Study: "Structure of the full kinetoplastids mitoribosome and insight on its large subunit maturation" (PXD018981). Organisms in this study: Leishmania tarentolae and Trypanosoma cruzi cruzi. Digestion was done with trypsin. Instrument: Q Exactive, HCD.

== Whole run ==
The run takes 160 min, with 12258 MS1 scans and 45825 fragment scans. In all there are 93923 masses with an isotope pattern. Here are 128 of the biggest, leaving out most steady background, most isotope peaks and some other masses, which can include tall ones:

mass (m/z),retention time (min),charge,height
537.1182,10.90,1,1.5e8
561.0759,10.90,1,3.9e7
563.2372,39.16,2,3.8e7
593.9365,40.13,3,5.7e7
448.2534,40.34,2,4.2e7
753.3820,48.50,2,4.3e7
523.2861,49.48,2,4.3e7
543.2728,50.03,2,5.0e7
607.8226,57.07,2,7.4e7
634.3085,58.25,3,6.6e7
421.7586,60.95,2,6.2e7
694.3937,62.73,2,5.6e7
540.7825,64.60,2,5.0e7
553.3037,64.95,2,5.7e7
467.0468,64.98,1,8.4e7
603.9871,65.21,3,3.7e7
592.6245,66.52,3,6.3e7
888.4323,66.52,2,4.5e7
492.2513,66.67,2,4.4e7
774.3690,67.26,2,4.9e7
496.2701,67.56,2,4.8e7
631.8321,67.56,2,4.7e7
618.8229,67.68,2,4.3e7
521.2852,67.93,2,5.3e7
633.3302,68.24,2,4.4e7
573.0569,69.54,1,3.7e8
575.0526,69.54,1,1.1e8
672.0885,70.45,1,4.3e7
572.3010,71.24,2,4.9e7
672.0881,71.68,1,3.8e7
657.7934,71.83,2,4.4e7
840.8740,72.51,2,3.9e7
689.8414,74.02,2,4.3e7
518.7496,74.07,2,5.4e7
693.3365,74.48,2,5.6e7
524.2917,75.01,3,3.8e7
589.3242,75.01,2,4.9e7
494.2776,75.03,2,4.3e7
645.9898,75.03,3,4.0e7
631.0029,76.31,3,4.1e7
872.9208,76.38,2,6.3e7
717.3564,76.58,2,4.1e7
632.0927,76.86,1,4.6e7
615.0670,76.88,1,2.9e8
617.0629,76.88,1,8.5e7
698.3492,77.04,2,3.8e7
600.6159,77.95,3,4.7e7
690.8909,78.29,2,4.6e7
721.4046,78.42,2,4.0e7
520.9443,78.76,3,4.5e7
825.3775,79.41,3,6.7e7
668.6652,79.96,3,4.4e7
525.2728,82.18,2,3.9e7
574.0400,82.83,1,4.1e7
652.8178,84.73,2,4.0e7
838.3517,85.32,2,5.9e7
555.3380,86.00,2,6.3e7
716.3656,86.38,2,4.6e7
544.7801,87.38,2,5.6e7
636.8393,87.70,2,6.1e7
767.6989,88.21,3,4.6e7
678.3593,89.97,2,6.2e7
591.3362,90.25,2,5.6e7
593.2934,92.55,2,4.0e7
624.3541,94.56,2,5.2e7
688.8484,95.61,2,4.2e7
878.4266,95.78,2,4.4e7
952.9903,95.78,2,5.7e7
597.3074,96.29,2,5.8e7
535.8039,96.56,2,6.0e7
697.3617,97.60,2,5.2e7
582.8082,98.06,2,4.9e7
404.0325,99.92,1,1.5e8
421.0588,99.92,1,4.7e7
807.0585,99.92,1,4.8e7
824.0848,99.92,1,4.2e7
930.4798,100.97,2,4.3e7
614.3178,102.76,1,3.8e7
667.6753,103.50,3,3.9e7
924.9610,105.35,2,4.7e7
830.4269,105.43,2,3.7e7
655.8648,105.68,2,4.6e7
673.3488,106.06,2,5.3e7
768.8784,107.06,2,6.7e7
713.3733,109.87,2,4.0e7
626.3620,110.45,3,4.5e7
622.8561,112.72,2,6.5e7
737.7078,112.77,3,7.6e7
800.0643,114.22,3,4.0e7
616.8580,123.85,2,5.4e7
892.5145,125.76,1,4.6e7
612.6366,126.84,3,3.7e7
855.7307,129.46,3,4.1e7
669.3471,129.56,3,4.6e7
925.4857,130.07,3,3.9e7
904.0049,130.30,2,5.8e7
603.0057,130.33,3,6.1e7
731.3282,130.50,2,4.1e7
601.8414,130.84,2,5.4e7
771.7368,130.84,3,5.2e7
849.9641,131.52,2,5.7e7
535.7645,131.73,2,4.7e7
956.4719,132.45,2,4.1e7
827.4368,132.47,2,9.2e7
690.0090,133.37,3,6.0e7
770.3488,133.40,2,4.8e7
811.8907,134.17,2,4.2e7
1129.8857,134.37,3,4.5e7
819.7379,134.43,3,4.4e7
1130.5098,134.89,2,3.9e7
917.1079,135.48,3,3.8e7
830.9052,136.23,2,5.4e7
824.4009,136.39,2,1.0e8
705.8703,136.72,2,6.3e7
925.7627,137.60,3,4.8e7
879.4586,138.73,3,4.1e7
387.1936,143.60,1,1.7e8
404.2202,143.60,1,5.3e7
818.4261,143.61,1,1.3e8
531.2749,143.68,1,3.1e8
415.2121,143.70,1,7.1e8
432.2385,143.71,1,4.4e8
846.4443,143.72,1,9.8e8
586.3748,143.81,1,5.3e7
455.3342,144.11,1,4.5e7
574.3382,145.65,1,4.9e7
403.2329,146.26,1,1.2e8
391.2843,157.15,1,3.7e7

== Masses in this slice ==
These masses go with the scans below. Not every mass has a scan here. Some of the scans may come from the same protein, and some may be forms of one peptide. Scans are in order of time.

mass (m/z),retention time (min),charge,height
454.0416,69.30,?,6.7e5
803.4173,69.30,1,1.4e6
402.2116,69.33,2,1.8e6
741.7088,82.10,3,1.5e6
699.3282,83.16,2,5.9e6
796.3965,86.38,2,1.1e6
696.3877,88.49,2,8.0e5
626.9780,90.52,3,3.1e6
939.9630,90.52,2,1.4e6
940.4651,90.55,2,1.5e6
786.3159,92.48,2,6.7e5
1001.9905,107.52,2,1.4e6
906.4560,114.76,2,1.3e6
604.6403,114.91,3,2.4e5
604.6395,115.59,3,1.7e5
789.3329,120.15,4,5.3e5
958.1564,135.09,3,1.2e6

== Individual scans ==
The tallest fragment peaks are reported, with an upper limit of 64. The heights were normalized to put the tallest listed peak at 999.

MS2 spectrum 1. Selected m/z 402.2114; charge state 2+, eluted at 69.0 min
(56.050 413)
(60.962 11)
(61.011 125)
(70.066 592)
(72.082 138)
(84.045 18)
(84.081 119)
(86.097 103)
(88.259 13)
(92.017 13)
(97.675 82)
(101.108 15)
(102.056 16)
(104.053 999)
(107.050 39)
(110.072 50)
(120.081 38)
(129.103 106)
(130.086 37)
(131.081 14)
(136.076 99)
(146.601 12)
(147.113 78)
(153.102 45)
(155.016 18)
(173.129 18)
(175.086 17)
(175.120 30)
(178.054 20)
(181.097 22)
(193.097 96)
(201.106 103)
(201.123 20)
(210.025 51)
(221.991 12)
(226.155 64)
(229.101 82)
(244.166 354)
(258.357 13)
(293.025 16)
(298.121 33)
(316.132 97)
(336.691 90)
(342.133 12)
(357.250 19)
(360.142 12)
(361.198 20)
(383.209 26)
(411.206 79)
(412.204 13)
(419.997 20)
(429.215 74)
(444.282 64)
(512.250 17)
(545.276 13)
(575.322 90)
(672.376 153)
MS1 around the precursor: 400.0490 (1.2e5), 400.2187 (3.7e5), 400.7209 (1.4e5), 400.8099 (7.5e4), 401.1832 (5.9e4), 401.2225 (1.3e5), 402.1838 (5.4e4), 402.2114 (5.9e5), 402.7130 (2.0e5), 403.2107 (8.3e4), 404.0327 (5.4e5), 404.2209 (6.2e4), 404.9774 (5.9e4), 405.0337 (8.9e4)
Best match: MPMSLPK
Match confidence: almost certain
Assigned peaks: 70.07 imm P | 84.08 imm K-NH3 | 86.10 imm L/I | 101.11 imm K | 104.05 imm M | 129.10 y1-H2O+ | 130.09 y1-NH3+ | 147.11 y1+ | 173.13 int SL-CO | 201.11 a2+ | 201.12 int SL | 226.16 y2-H2O+ | 229.10 b2+ | 244.17 y2+ | 298.12 int PMS-H2O | 316.13 int PMS | 336.69 y6++ | 342.13 b3-H2O+ | 357.25 y3+ | 360.14 b3+ | 429.22 int PMSL | 444.28 y4+ | 575.32 y5+ | 672.38 y6+

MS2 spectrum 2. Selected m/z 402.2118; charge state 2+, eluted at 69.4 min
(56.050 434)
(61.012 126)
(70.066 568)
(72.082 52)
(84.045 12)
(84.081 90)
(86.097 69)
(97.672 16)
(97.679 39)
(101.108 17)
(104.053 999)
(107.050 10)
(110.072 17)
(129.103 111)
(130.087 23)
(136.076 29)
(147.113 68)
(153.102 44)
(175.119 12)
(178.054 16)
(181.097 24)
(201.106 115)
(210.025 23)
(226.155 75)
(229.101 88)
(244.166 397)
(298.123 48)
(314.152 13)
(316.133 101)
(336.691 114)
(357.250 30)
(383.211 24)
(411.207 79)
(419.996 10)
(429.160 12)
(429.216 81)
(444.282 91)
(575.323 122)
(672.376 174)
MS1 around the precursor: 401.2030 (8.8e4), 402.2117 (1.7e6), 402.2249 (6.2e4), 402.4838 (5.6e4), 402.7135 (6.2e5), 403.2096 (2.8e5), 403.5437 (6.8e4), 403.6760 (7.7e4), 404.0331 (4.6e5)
Same precursor as scan 1 and at about the same time. Shared peaks include that scan's b2+, y1+, y2+, y3+, y4+, y5+, y6+ and y6++.
Best match: MPMSLPK
Match confidence: almost certain
Assigned peaks: 70.07 imm P | 84.08 imm K-NH3 | 86.10 imm L/I | 101.11 imm K | 104.05 imm M | 129.10 y1-H2O+ | 130.09 y1-NH3+ | 147.11 y1+ | 201.11 a2+ | 226.16 y2-H2O+ | 229.10 b2+ | 244.17 y2+ | 298.12 int PMS-H2O | 316.13 int PMS | 336.69 y6++ | 357.25 y3+ | 429.16 b4-H2O+ | 429.22 int PMSL | 444.28 y4+ | 575.32 y5+ | 672.38 y6+

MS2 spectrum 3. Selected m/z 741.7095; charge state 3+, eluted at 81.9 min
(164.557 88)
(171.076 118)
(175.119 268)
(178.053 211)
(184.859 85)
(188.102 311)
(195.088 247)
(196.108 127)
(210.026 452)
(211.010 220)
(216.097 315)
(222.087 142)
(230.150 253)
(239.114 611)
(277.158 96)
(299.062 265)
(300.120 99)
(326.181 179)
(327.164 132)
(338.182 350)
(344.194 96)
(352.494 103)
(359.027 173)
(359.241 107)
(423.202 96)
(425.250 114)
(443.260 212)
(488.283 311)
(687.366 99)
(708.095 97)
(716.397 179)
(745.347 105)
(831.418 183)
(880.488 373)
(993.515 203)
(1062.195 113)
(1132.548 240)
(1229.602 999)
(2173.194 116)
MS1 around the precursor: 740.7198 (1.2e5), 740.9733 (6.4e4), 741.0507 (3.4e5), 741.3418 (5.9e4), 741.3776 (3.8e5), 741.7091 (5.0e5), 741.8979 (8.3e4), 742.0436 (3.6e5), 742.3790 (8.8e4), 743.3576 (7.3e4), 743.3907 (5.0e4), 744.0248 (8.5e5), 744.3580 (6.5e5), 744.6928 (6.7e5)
Best match: NTKVQEGVHPSDVDIDELAR isolated at M+1
Match confidence: almost certain
Assigned peaks: 175.12 y1+ | 188.10 a2+ | 216.10 b2+ | 230.15 int TK | 277.16 b5-H2O++ | 300.12 int PSD | 326.18 b3-H2O+ | 327.16 b3-NH3+ | 344.19 b3+ | 359.24 y3+ | 423.20 int EGVH | 425.25 b4-H2O+ | 443.26 b4+ | 488.28 y4+ | 716.40 y6+ | 745.35 b14-NH3++ | 831.42 y7+ | 993.52 b9+ | 1132.55 y10+ | 1229.60 y11+

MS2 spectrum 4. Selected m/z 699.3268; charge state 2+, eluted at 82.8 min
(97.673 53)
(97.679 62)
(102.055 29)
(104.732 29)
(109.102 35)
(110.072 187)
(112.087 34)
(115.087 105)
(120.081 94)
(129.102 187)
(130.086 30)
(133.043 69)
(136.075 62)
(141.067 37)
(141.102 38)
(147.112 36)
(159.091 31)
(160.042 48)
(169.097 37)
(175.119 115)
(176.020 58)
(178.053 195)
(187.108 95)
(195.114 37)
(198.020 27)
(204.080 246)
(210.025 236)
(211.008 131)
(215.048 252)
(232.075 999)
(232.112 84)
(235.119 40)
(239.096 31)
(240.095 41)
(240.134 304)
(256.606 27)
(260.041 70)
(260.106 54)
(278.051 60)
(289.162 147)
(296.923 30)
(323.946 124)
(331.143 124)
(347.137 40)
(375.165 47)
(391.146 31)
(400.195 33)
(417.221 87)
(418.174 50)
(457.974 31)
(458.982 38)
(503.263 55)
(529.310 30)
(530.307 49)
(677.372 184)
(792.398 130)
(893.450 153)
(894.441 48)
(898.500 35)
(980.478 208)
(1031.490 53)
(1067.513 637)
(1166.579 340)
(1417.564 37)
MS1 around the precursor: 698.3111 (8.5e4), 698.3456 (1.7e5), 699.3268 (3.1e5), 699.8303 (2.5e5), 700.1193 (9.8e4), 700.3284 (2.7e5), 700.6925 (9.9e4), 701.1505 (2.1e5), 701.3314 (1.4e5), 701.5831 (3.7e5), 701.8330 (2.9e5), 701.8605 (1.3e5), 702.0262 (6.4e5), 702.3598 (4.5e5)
Best match: AC[Carbamidomethyl]VSSTDFLQGGR
Match confidence: almost certain
Assigned peaks: 112.09 imm R-NH3 | 120.08 imm F | 133.04 imm C(cam) | 169.10 int VS-H2O | 175.12 y1+ | 187.11 int VS | 204.08 a2+ | 232.08 b2+ | 232.11 int C[Carbamidomethyl]V-CO | 260.11 int C[Carbamidomethyl]V | 289.16 y3+ | 331.14 b3+ | 347.14 int C[Carbamidomethyl]VS | 391.15 int SSTD | 400.20 y4-NH3+ | 417.22 y4+ | 418.17 b4+ | 530.31 y5+ | 677.37 y6+ | 792.40 y7+ | 893.45 y8+ | 980.48 y9+ | 1067.51 y10+ | 1166.58 y11+

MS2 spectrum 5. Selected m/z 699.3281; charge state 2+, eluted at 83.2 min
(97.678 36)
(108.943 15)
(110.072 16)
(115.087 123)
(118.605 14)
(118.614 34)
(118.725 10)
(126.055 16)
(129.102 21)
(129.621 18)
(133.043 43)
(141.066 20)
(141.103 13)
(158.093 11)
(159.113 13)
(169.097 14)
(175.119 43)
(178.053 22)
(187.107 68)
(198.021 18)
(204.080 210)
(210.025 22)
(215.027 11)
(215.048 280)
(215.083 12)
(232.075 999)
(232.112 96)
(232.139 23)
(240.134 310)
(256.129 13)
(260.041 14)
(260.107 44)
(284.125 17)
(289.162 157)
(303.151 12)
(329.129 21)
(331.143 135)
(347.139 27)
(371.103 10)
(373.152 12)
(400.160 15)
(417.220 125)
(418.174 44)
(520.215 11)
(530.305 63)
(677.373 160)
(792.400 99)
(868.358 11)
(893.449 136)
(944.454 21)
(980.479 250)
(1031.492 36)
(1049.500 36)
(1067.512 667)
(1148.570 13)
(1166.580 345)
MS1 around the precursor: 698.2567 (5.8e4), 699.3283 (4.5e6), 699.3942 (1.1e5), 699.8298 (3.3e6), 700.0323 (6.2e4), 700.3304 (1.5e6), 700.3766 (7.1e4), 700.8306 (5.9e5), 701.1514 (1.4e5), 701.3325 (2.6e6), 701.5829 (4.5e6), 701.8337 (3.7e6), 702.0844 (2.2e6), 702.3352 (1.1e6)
Same precursor as scan 4 and at about the same time. The peaks in common include that scan's y4+, y5+, y6+, y7+, y8+, y9+, y10+ and y11+.
Best match: AC[Carbamidomethyl]VSSTDFLQGGR
Match confidence: almost certain
Assigned peaks: 133.04 imm C(cam) | 158.09 y1-NH3+ | 159.11 int VS-CO | 169.10 int VS-H2O | 175.12 y1+ | 187.11 int VS | 204.08 a2+ | 232.08 b2+ | 232.11 int C[Carbamidomethyl]V-CO | 232.14 y2+ | 260.11 int C[Carbamidomethyl]V | 289.16 y3+ | 303.15 a3+ | 329.13 int C[Carbamidomethyl]VS-H2O | 331.14 b3+ | 347.14 int C[Carbamidomethyl]VS | 400.16 b4-H2O+ | 417.22 y4+ | 418.17 b4+ | 530.31 y5+ | 677.37 y6+ | 792.40 y7+ | 868.36 b8+ | 893.45 y8+ | 980.48 y9+ | 1049.50 y10-H2O+ | 1067.51 y10+ | 1148.57 y11-H2O+ | 1166.58 y11+

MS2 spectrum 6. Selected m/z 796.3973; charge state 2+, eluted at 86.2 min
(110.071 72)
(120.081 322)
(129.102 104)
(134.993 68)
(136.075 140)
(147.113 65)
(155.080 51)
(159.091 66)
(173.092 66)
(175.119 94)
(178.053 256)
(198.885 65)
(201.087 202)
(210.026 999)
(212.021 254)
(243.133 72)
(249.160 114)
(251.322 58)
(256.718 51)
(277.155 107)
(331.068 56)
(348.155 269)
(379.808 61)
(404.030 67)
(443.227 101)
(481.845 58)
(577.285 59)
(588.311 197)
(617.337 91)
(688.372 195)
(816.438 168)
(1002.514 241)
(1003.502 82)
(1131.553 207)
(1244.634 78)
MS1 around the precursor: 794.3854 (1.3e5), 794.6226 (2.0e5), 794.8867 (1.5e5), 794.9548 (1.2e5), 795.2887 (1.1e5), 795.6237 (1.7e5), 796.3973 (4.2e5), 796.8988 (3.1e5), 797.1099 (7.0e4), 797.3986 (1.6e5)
Best match: EAFLEWQAGQREK
Match confidence: almost certain
Assigned peaks: 120.08 imm F | 129.10 y1-H2O+ | 147.11 y1+ | 159.09 imm W | 173.09 a2+ | 201.09 b2+ | 243.13 int LE | 348.16 b3+ | 443.23 b4-H2O+ | 617.34 y5+ | 688.37 y6+ | 816.44 y7+ | 1002.51 y8+ | 1131.55 y9+ | 1244.63 y10+

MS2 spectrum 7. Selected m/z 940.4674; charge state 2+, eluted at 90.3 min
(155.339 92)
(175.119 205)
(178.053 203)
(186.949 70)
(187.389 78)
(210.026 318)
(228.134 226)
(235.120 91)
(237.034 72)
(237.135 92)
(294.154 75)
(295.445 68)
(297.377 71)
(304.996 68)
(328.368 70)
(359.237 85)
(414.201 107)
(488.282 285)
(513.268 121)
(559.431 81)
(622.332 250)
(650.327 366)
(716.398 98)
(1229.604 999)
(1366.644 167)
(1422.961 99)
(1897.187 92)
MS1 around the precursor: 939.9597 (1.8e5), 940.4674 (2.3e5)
Best match: VQEGVHPSDVDIDELAR isolated at M+1
Match confidence: almost certain
Assigned peaks: 175.12 y1+ | 228.13 b2+ | 235.12 int HP | 237.14 int VH | 294.15 int GVH | 359.24 y3+ | 414.20 b4+ | 488.28 y4+ | 513.27 b5+ | 622.33 a6+ | 650.33 b6+ | 716.40 y6+ | 1229.60 y11+ | 1366.64 y12+

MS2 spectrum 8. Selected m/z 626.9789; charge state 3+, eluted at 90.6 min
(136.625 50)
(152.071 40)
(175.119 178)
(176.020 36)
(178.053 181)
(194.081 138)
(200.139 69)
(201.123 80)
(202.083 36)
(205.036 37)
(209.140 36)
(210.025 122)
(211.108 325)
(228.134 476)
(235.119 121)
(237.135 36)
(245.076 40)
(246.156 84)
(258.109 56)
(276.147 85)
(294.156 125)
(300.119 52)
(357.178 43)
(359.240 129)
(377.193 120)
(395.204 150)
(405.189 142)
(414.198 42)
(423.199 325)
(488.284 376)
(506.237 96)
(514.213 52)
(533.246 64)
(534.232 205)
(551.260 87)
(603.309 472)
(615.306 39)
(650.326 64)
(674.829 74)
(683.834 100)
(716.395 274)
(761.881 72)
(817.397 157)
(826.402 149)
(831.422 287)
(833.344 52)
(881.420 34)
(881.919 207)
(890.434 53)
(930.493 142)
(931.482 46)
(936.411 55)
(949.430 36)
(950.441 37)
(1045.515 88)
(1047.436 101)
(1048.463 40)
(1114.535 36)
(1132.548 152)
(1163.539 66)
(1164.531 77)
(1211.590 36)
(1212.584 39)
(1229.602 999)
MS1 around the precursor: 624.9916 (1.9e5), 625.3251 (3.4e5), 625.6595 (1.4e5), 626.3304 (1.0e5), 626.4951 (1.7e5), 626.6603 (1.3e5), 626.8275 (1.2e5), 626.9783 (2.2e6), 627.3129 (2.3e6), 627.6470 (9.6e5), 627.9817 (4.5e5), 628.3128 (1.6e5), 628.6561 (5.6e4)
Best match: VQEGVHPSDVDIDELAR
Match confidence: almost certain
Assigned peaks: 175.12 y1+ | 200.14 a2+ | 209.14 int VH-CO | 211.11 b2-NH3+ | 228.13 b2+ | 235.12 int HP | 237.14 int VH | 245.08 int DE | 246.16 y2+ | 258.11 int QE | 294.16 int GVH | 300.12 int PSD | 357.18 b3+ | 359.24 y3+ | 414.20 b4+ | 423.20 int EGVH | 488.28 y4+ | 514.21 int PSDVD | 603.31 y5+ | 615.31 y11++ | 650.33 b6+ | 674.83 y12-H2O++ | 683.83 y12++ | 716.40 y6+ | 761.88 y14++ | 817.40 b15++ | 826.40 y15++ | 831.42 y7+ | 881.42 y16-H2O++ | 881.92 y16-NH3++ | 890.43 y16++ | 930.49 y8+ | 949.43 b9+ | 950.44 b9+ isotope | 1045.52 y9+ | 1114.54 y10-H2O+ | 1132.55 y10+ | 1163.54 b11+ | 1211.59 y11-H2O+ | 1212.58 y11-NH3+ | 1229.60 y11+

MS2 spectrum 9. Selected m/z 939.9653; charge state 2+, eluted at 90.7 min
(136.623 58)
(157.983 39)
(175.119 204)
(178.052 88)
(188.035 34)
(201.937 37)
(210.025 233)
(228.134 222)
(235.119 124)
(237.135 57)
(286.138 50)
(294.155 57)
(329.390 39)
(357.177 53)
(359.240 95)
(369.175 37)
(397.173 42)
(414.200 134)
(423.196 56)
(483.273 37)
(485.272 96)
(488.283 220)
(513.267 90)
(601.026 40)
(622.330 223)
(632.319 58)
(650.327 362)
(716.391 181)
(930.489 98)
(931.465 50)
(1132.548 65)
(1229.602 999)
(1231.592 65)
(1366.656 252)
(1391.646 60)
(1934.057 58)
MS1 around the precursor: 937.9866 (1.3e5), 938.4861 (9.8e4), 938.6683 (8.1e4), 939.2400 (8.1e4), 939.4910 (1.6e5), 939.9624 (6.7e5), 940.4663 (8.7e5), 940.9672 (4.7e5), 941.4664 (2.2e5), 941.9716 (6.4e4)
Same neutral mass as scan 8, at another charge and at about the same time. The peaks in common include scan 8's b6+, y1+, y3+, y4+, y6+, y8+, y10+ and y11+.
Best match: VQEGVHPSDVDIDELAR
Match confidence: almost certain
Assigned peaks: 175.12 y1+ | 228.13 b2+ | 235.12 int HP | 237.14 int VH | 286.14 int EGV | 294.16 int GVH | 357.18 b3+ | 359.24 y3+ | 397.17 b4-NH3+ | 414.20 b4+ | 423.20 int EGVH | 485.27 a5+ | 488.28 y4+ | 513.27 b5+ | 622.33 a6+ | 632.32 b6-H2O+ | 650.33 b6+ | 716.39 y6+ | 930.49 y8+ | 1132.55 y10+ | 1229.60 y11+ | 1366.66 y12+ | 1391.65 b13+

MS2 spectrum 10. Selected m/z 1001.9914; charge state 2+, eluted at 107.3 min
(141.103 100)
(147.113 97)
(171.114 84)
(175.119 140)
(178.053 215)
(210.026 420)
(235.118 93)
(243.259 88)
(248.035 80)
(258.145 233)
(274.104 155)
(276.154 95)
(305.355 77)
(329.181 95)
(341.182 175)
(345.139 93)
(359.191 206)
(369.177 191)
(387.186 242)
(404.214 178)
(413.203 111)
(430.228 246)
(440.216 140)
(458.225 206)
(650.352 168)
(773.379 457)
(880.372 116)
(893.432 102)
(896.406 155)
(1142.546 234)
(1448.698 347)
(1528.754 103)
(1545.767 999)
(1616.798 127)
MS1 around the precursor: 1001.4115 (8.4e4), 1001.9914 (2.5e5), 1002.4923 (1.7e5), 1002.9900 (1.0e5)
Best match: ESGLAPPSSANVQDFVQEK
Match confidence: almost certain
Assigned peaks: 147.11 y1+ | 171.11 int GL | 258.15 y2-H2O+ | 274.10 b3+ | 276.15 y2+ | 329.18 int SGLA | 359.19 a4+ | 369.18 b4-H2O+ | 387.19 b4+ | 404.21 y3+ | 430.23 a5+ | 440.22 b5-H2O+ | 458.23 b5+ | 650.35 y5+ | 773.38 y14++ | 893.43 y7+ | 1448.70 y13+ | 1528.75 y14-NH3+ | 1545.77 y14+ | 1616.80 y15+

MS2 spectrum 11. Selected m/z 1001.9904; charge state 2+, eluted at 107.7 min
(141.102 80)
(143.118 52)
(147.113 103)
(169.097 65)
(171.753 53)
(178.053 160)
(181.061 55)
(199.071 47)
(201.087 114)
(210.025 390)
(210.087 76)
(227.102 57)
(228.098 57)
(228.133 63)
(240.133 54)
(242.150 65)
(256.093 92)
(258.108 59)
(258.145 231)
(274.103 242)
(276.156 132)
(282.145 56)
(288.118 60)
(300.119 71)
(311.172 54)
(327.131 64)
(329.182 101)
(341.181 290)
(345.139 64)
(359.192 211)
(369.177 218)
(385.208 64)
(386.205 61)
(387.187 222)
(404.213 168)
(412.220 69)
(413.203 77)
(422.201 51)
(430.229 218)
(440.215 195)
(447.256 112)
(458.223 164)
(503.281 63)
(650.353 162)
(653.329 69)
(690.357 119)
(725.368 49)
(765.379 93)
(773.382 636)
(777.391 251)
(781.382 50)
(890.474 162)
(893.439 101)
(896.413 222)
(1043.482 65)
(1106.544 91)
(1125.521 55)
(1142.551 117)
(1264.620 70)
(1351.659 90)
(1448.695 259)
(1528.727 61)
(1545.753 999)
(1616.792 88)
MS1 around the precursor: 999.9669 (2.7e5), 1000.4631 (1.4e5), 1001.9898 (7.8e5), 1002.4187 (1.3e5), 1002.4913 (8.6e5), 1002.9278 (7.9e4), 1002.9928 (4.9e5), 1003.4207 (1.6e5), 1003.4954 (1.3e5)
The same precursor as scan 10 and at about the same time. Shared peaks include scan 10's y2+, y3+, y5+, y7+, y13+, y14+, y14++ and y15+.
Best match: ESGLAPPSSANVQDFVQEK
Match confidence: almost certain
Assigned peaks: 141.10 int AP-CO | 147.11 y1+ | 169.10 int AP | 199.07 b2-H2O+ | 228.13 int VQ | 242.15 int GLA | 256.09 b3-H2O+ | 258.11 int QE | 258.15 y2-H2O+ | 274.10 b3+ | 276.16 y2+ | 282.15 int PPS | 329.18 int SGLA | 359.19 a4+ | 369.18 b4-H2O+ | 386.21 y3-H2O+ | 387.19 b4+ | 404.21 y3+ | 430.23 a5+ | 440.22 b5-H2O+ | 458.22 b5+ | 503.28 y4+ | 650.35 y5+ | 765.38 y6+ | 773.38 y14++ | 893.44 y7+ | 1106.54 y9+ | 1264.62 y11+ | 1351.66 y12+ | 1448.70 y13+ | 1528.73 y14-NH3+ | 1545.75 y14+ | 1616.79 y15+

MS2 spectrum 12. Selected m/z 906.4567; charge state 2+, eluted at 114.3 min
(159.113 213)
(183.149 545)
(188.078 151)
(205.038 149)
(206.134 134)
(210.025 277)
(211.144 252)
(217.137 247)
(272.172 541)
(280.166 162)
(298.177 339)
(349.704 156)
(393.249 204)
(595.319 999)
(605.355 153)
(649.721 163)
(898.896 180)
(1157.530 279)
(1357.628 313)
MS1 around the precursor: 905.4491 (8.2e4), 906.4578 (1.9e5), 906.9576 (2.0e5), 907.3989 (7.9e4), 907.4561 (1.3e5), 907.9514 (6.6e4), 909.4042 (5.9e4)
Best match: MLPISLSSC[Carbamidomethyl]EVPPEPR
Match confidence: highly likely
Assigned peaks: 183.15 int LP-CO | 211.14 int LP | 217.14 a2+ | 272.17 y2+ | 280.17 int PIS-H2O | 298.18 int PIS | 595.32 y5+ | 1157.53 y10+ | 1357.63 y12+

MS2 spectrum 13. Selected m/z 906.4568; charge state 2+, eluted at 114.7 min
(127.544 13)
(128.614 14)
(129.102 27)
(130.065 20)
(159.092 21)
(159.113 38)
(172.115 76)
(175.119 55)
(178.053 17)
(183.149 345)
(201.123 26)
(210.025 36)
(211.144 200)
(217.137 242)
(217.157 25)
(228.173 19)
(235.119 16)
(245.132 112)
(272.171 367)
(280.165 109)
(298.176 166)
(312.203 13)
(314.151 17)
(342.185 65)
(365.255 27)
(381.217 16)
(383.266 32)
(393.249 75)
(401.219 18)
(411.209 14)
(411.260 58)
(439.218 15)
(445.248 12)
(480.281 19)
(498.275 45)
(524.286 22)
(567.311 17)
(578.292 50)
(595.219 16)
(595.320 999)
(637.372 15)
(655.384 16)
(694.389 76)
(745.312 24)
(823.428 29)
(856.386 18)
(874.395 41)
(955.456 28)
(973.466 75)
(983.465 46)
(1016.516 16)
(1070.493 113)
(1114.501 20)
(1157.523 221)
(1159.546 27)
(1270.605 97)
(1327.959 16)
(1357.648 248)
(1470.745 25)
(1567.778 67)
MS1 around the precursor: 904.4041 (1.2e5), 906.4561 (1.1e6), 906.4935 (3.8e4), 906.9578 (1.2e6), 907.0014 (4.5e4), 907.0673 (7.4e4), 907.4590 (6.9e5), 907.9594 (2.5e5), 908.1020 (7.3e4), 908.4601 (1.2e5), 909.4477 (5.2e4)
Same precursor as scan 12 and at about the same time. Shared peaks include scan 12's y2+, y5+, y10+ and y12+.
Best match: MLPISLSSC[Carbamidomethyl]EVPPEPR
Match confidence: almost certain
Assigned peaks: 175.12 y1+ | 183.15 int LP-CO | 201.12 int IS | 211.14 int LP | 217.14 a2+ | 245.13 b2+ | 272.17 y2+ | 280.17 int PIS-H2O | 298.18 int PIS | 342.19 b3+ | 401.22 y3+ | 411.26 int LPIS | 524.29 b5-H2O+ | 578.29 y5-NH3+ | 595.32 y5+ | 637.37 b6-H2O+ | 655.38 b6+ | 694.39 y6+ | 823.43 y7+ | 983.47 y8+ | 1070.49 y9+ | 1157.52 y10+ | 1270.61 y11+ | 1357.65 y12+ | 1470.75 y13+ | 1567.78 y14+

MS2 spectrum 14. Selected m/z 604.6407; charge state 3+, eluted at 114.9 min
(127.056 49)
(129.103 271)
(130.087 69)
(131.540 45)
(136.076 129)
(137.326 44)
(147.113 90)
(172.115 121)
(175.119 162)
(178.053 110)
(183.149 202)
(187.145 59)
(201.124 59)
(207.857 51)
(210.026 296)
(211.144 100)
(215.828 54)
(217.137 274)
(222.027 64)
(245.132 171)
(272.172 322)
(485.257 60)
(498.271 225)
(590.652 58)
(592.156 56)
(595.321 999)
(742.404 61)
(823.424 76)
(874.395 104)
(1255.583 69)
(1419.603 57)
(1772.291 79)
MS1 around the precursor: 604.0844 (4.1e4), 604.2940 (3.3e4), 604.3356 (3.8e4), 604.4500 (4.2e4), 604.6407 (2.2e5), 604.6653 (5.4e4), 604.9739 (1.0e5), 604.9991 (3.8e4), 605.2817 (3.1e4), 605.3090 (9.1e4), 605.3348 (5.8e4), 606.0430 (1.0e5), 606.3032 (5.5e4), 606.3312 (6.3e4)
Same neutral mass as scan 13, in a different charge state and at about the same time. Shared peaks include scan 13's b2+, y1+, y2+, y5+ and y7+.
Best match: MLPISLSSC[Carbamidomethyl]EVPPEPR
Match confidence: highly likely
Assigned peaks: 175.12 y1+ | 183.15 int LP-CO | 201.12 int IS | 211.14 int LP | 217.14 a2+ | 245.13 b2+ | 272.17 y2+ | 498.27 y4+ | 595.32 y5+ | 823.42 y7+

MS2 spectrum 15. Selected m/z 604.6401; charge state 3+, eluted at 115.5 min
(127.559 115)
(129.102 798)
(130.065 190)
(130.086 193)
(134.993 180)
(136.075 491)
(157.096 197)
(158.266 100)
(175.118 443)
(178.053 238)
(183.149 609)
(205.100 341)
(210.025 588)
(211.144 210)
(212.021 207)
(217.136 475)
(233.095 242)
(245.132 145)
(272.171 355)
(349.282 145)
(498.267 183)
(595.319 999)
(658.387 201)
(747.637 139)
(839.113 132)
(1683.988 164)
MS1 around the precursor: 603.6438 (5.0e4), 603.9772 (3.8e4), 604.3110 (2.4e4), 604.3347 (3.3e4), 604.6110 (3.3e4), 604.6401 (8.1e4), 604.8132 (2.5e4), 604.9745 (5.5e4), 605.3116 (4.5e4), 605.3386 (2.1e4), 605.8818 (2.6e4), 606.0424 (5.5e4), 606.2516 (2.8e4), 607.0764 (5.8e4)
Same neutral mass as scan 13, in a different charge state. The peaks in common include scan 13's b2+, y1+, y2+ and y5+.
Best match: MLPISLSSC[Carbamidomethyl]EVPPEPR
Match confidence: highly likely
Assigned peaks: 175.12 y1+ | 217.14 a2+ | 245.13 b2+ | 272.17 y2+ | 498.27 y4+ | 595.32 y5+

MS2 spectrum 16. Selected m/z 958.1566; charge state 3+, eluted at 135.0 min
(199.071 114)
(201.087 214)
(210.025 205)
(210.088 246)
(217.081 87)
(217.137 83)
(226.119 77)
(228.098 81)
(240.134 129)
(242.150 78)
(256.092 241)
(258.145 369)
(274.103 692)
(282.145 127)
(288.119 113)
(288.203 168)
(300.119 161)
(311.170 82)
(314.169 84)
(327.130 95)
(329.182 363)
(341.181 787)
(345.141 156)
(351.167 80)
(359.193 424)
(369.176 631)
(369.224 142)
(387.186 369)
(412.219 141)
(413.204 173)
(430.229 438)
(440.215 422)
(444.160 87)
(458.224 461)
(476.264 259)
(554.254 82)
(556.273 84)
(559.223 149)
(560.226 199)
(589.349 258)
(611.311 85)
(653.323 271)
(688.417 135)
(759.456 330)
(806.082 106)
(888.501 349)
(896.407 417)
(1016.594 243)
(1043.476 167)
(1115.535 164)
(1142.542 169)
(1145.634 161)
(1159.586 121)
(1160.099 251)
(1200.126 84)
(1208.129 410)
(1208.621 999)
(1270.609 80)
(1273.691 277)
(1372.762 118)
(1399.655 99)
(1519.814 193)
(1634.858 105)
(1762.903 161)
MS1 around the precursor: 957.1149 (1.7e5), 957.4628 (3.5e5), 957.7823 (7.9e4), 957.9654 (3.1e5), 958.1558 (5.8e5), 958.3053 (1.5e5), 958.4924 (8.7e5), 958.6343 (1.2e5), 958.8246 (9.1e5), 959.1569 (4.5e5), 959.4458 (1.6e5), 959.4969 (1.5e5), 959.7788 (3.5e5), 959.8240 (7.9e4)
Compared with scan 10, this peptide measures about 869.48 Da heavier. Recurring here: scan 10's b3+, b4+ and b5+. Shifted by that mass: that scan's y1+ to 1016.59 (y9+ here), y2+ to 1145.63 (y10+ here), y3+ to 1273.69 (y11+ here), y5+ to 1519.81 (y13+ here), y7+ to 1762.90 (y15+ here).
Best match: ESGLAPPSSANVQDFVQEKEAVLGMLR
Match confidence: almost certain
Assigned peaks: 199.07 b2-H2O+ | 201.09 int EA | 217.08 b2+ | 240.13 int EK-H2O | 242.15 int GLA | 256.09 b3-H2O+ | 258.15 int EK | 274.10 b3+ | 282.15 int PPS | 288.20 y2+ | 311.17 int KEA-H2O | 329.18 int KEA | 359.19 a4+ | 369.18 b4-H2O+ | 387.19 b4+ | 430.23 a5+ | 440.22 b5-H2O+ | 458.22 b5+ | 476.26 y4+ | 554.25 int PPSSAN | 556.27 int PSSANV | 589.35 y5+ | 688.42 y6+ | 759.46 y7+ | 888.50 y8+ | 1016.59 y9+ | 1145.63 y10+ | 1159.59 y21++ | 1208.13 y22++ | 1208.62 y22++ isotope | 1273.69 y11+ | 1372.76 y12+ | 1519.81 y13+ | 1634.86 y14+ | 1762.90 y15+

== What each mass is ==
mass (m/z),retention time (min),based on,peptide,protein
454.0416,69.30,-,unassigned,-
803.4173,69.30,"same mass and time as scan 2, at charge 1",MPMSLPK,Uncharacterized protein (A0A640KLT2)
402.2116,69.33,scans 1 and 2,MPMSLPK,Uncharacterized protein (A0A640KLT2)
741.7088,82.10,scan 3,NTKVQEGVHPSDVDIDELAR isolated at M+1,Uncharacterized protein (A0A640KLT2)
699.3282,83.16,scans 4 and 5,AC[Carbamidomethyl]VSSTDFLQGGR,Uncharacterized protein (A0A640KLT2)
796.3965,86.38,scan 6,EAFLEWQAGQREK,Uncharacterized protein (A0A640KLT2)
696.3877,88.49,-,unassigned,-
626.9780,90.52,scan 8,VQEGVHPSDVDIDELAR,Uncharacterized protein (A0A640KLT2)
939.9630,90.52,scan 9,VQEGVHPSDVDIDELAR,Uncharacterized protein (A0A640KLT2)
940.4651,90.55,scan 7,VQEGVHPSDVDIDELAR isolated at M+1,Uncharacterized protein (A0A640KLT2)
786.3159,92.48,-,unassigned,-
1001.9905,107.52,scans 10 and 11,ESGLAPPSSANVQDFVQEK,Uncharacterized protein (A0A640KLT2)
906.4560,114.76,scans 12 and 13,MLPISLSSC[Carbamidomethyl]EVPPEPR,Uncharacterized protein (A0A640KLT2)
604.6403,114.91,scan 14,MLPISLSSC[Carbamidomethyl]EVPPEPR,Uncharacterized protein (A0A640KLT2)
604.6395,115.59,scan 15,MLPISLSSC[Carbamidomethyl]EVPPEPR,Uncharacterized protein (A0A640KLT2)
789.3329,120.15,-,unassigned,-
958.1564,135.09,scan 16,ESGLAPPSSANVQDFVQEKEAVLGMLR,Uncharacterized protein (A0A640KLT2)

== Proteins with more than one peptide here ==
- Scans 1, 2, 3, 4, 5, 6, 7, 8, 9, 10, 11, 12, 13, 14, 15 and 16: 8 peptides of Uncharacterized protein (LtaPh_2300700, A0A640KLT2). These scans cover residues 54-100, 111-123 and 151-186 of its 200 residues.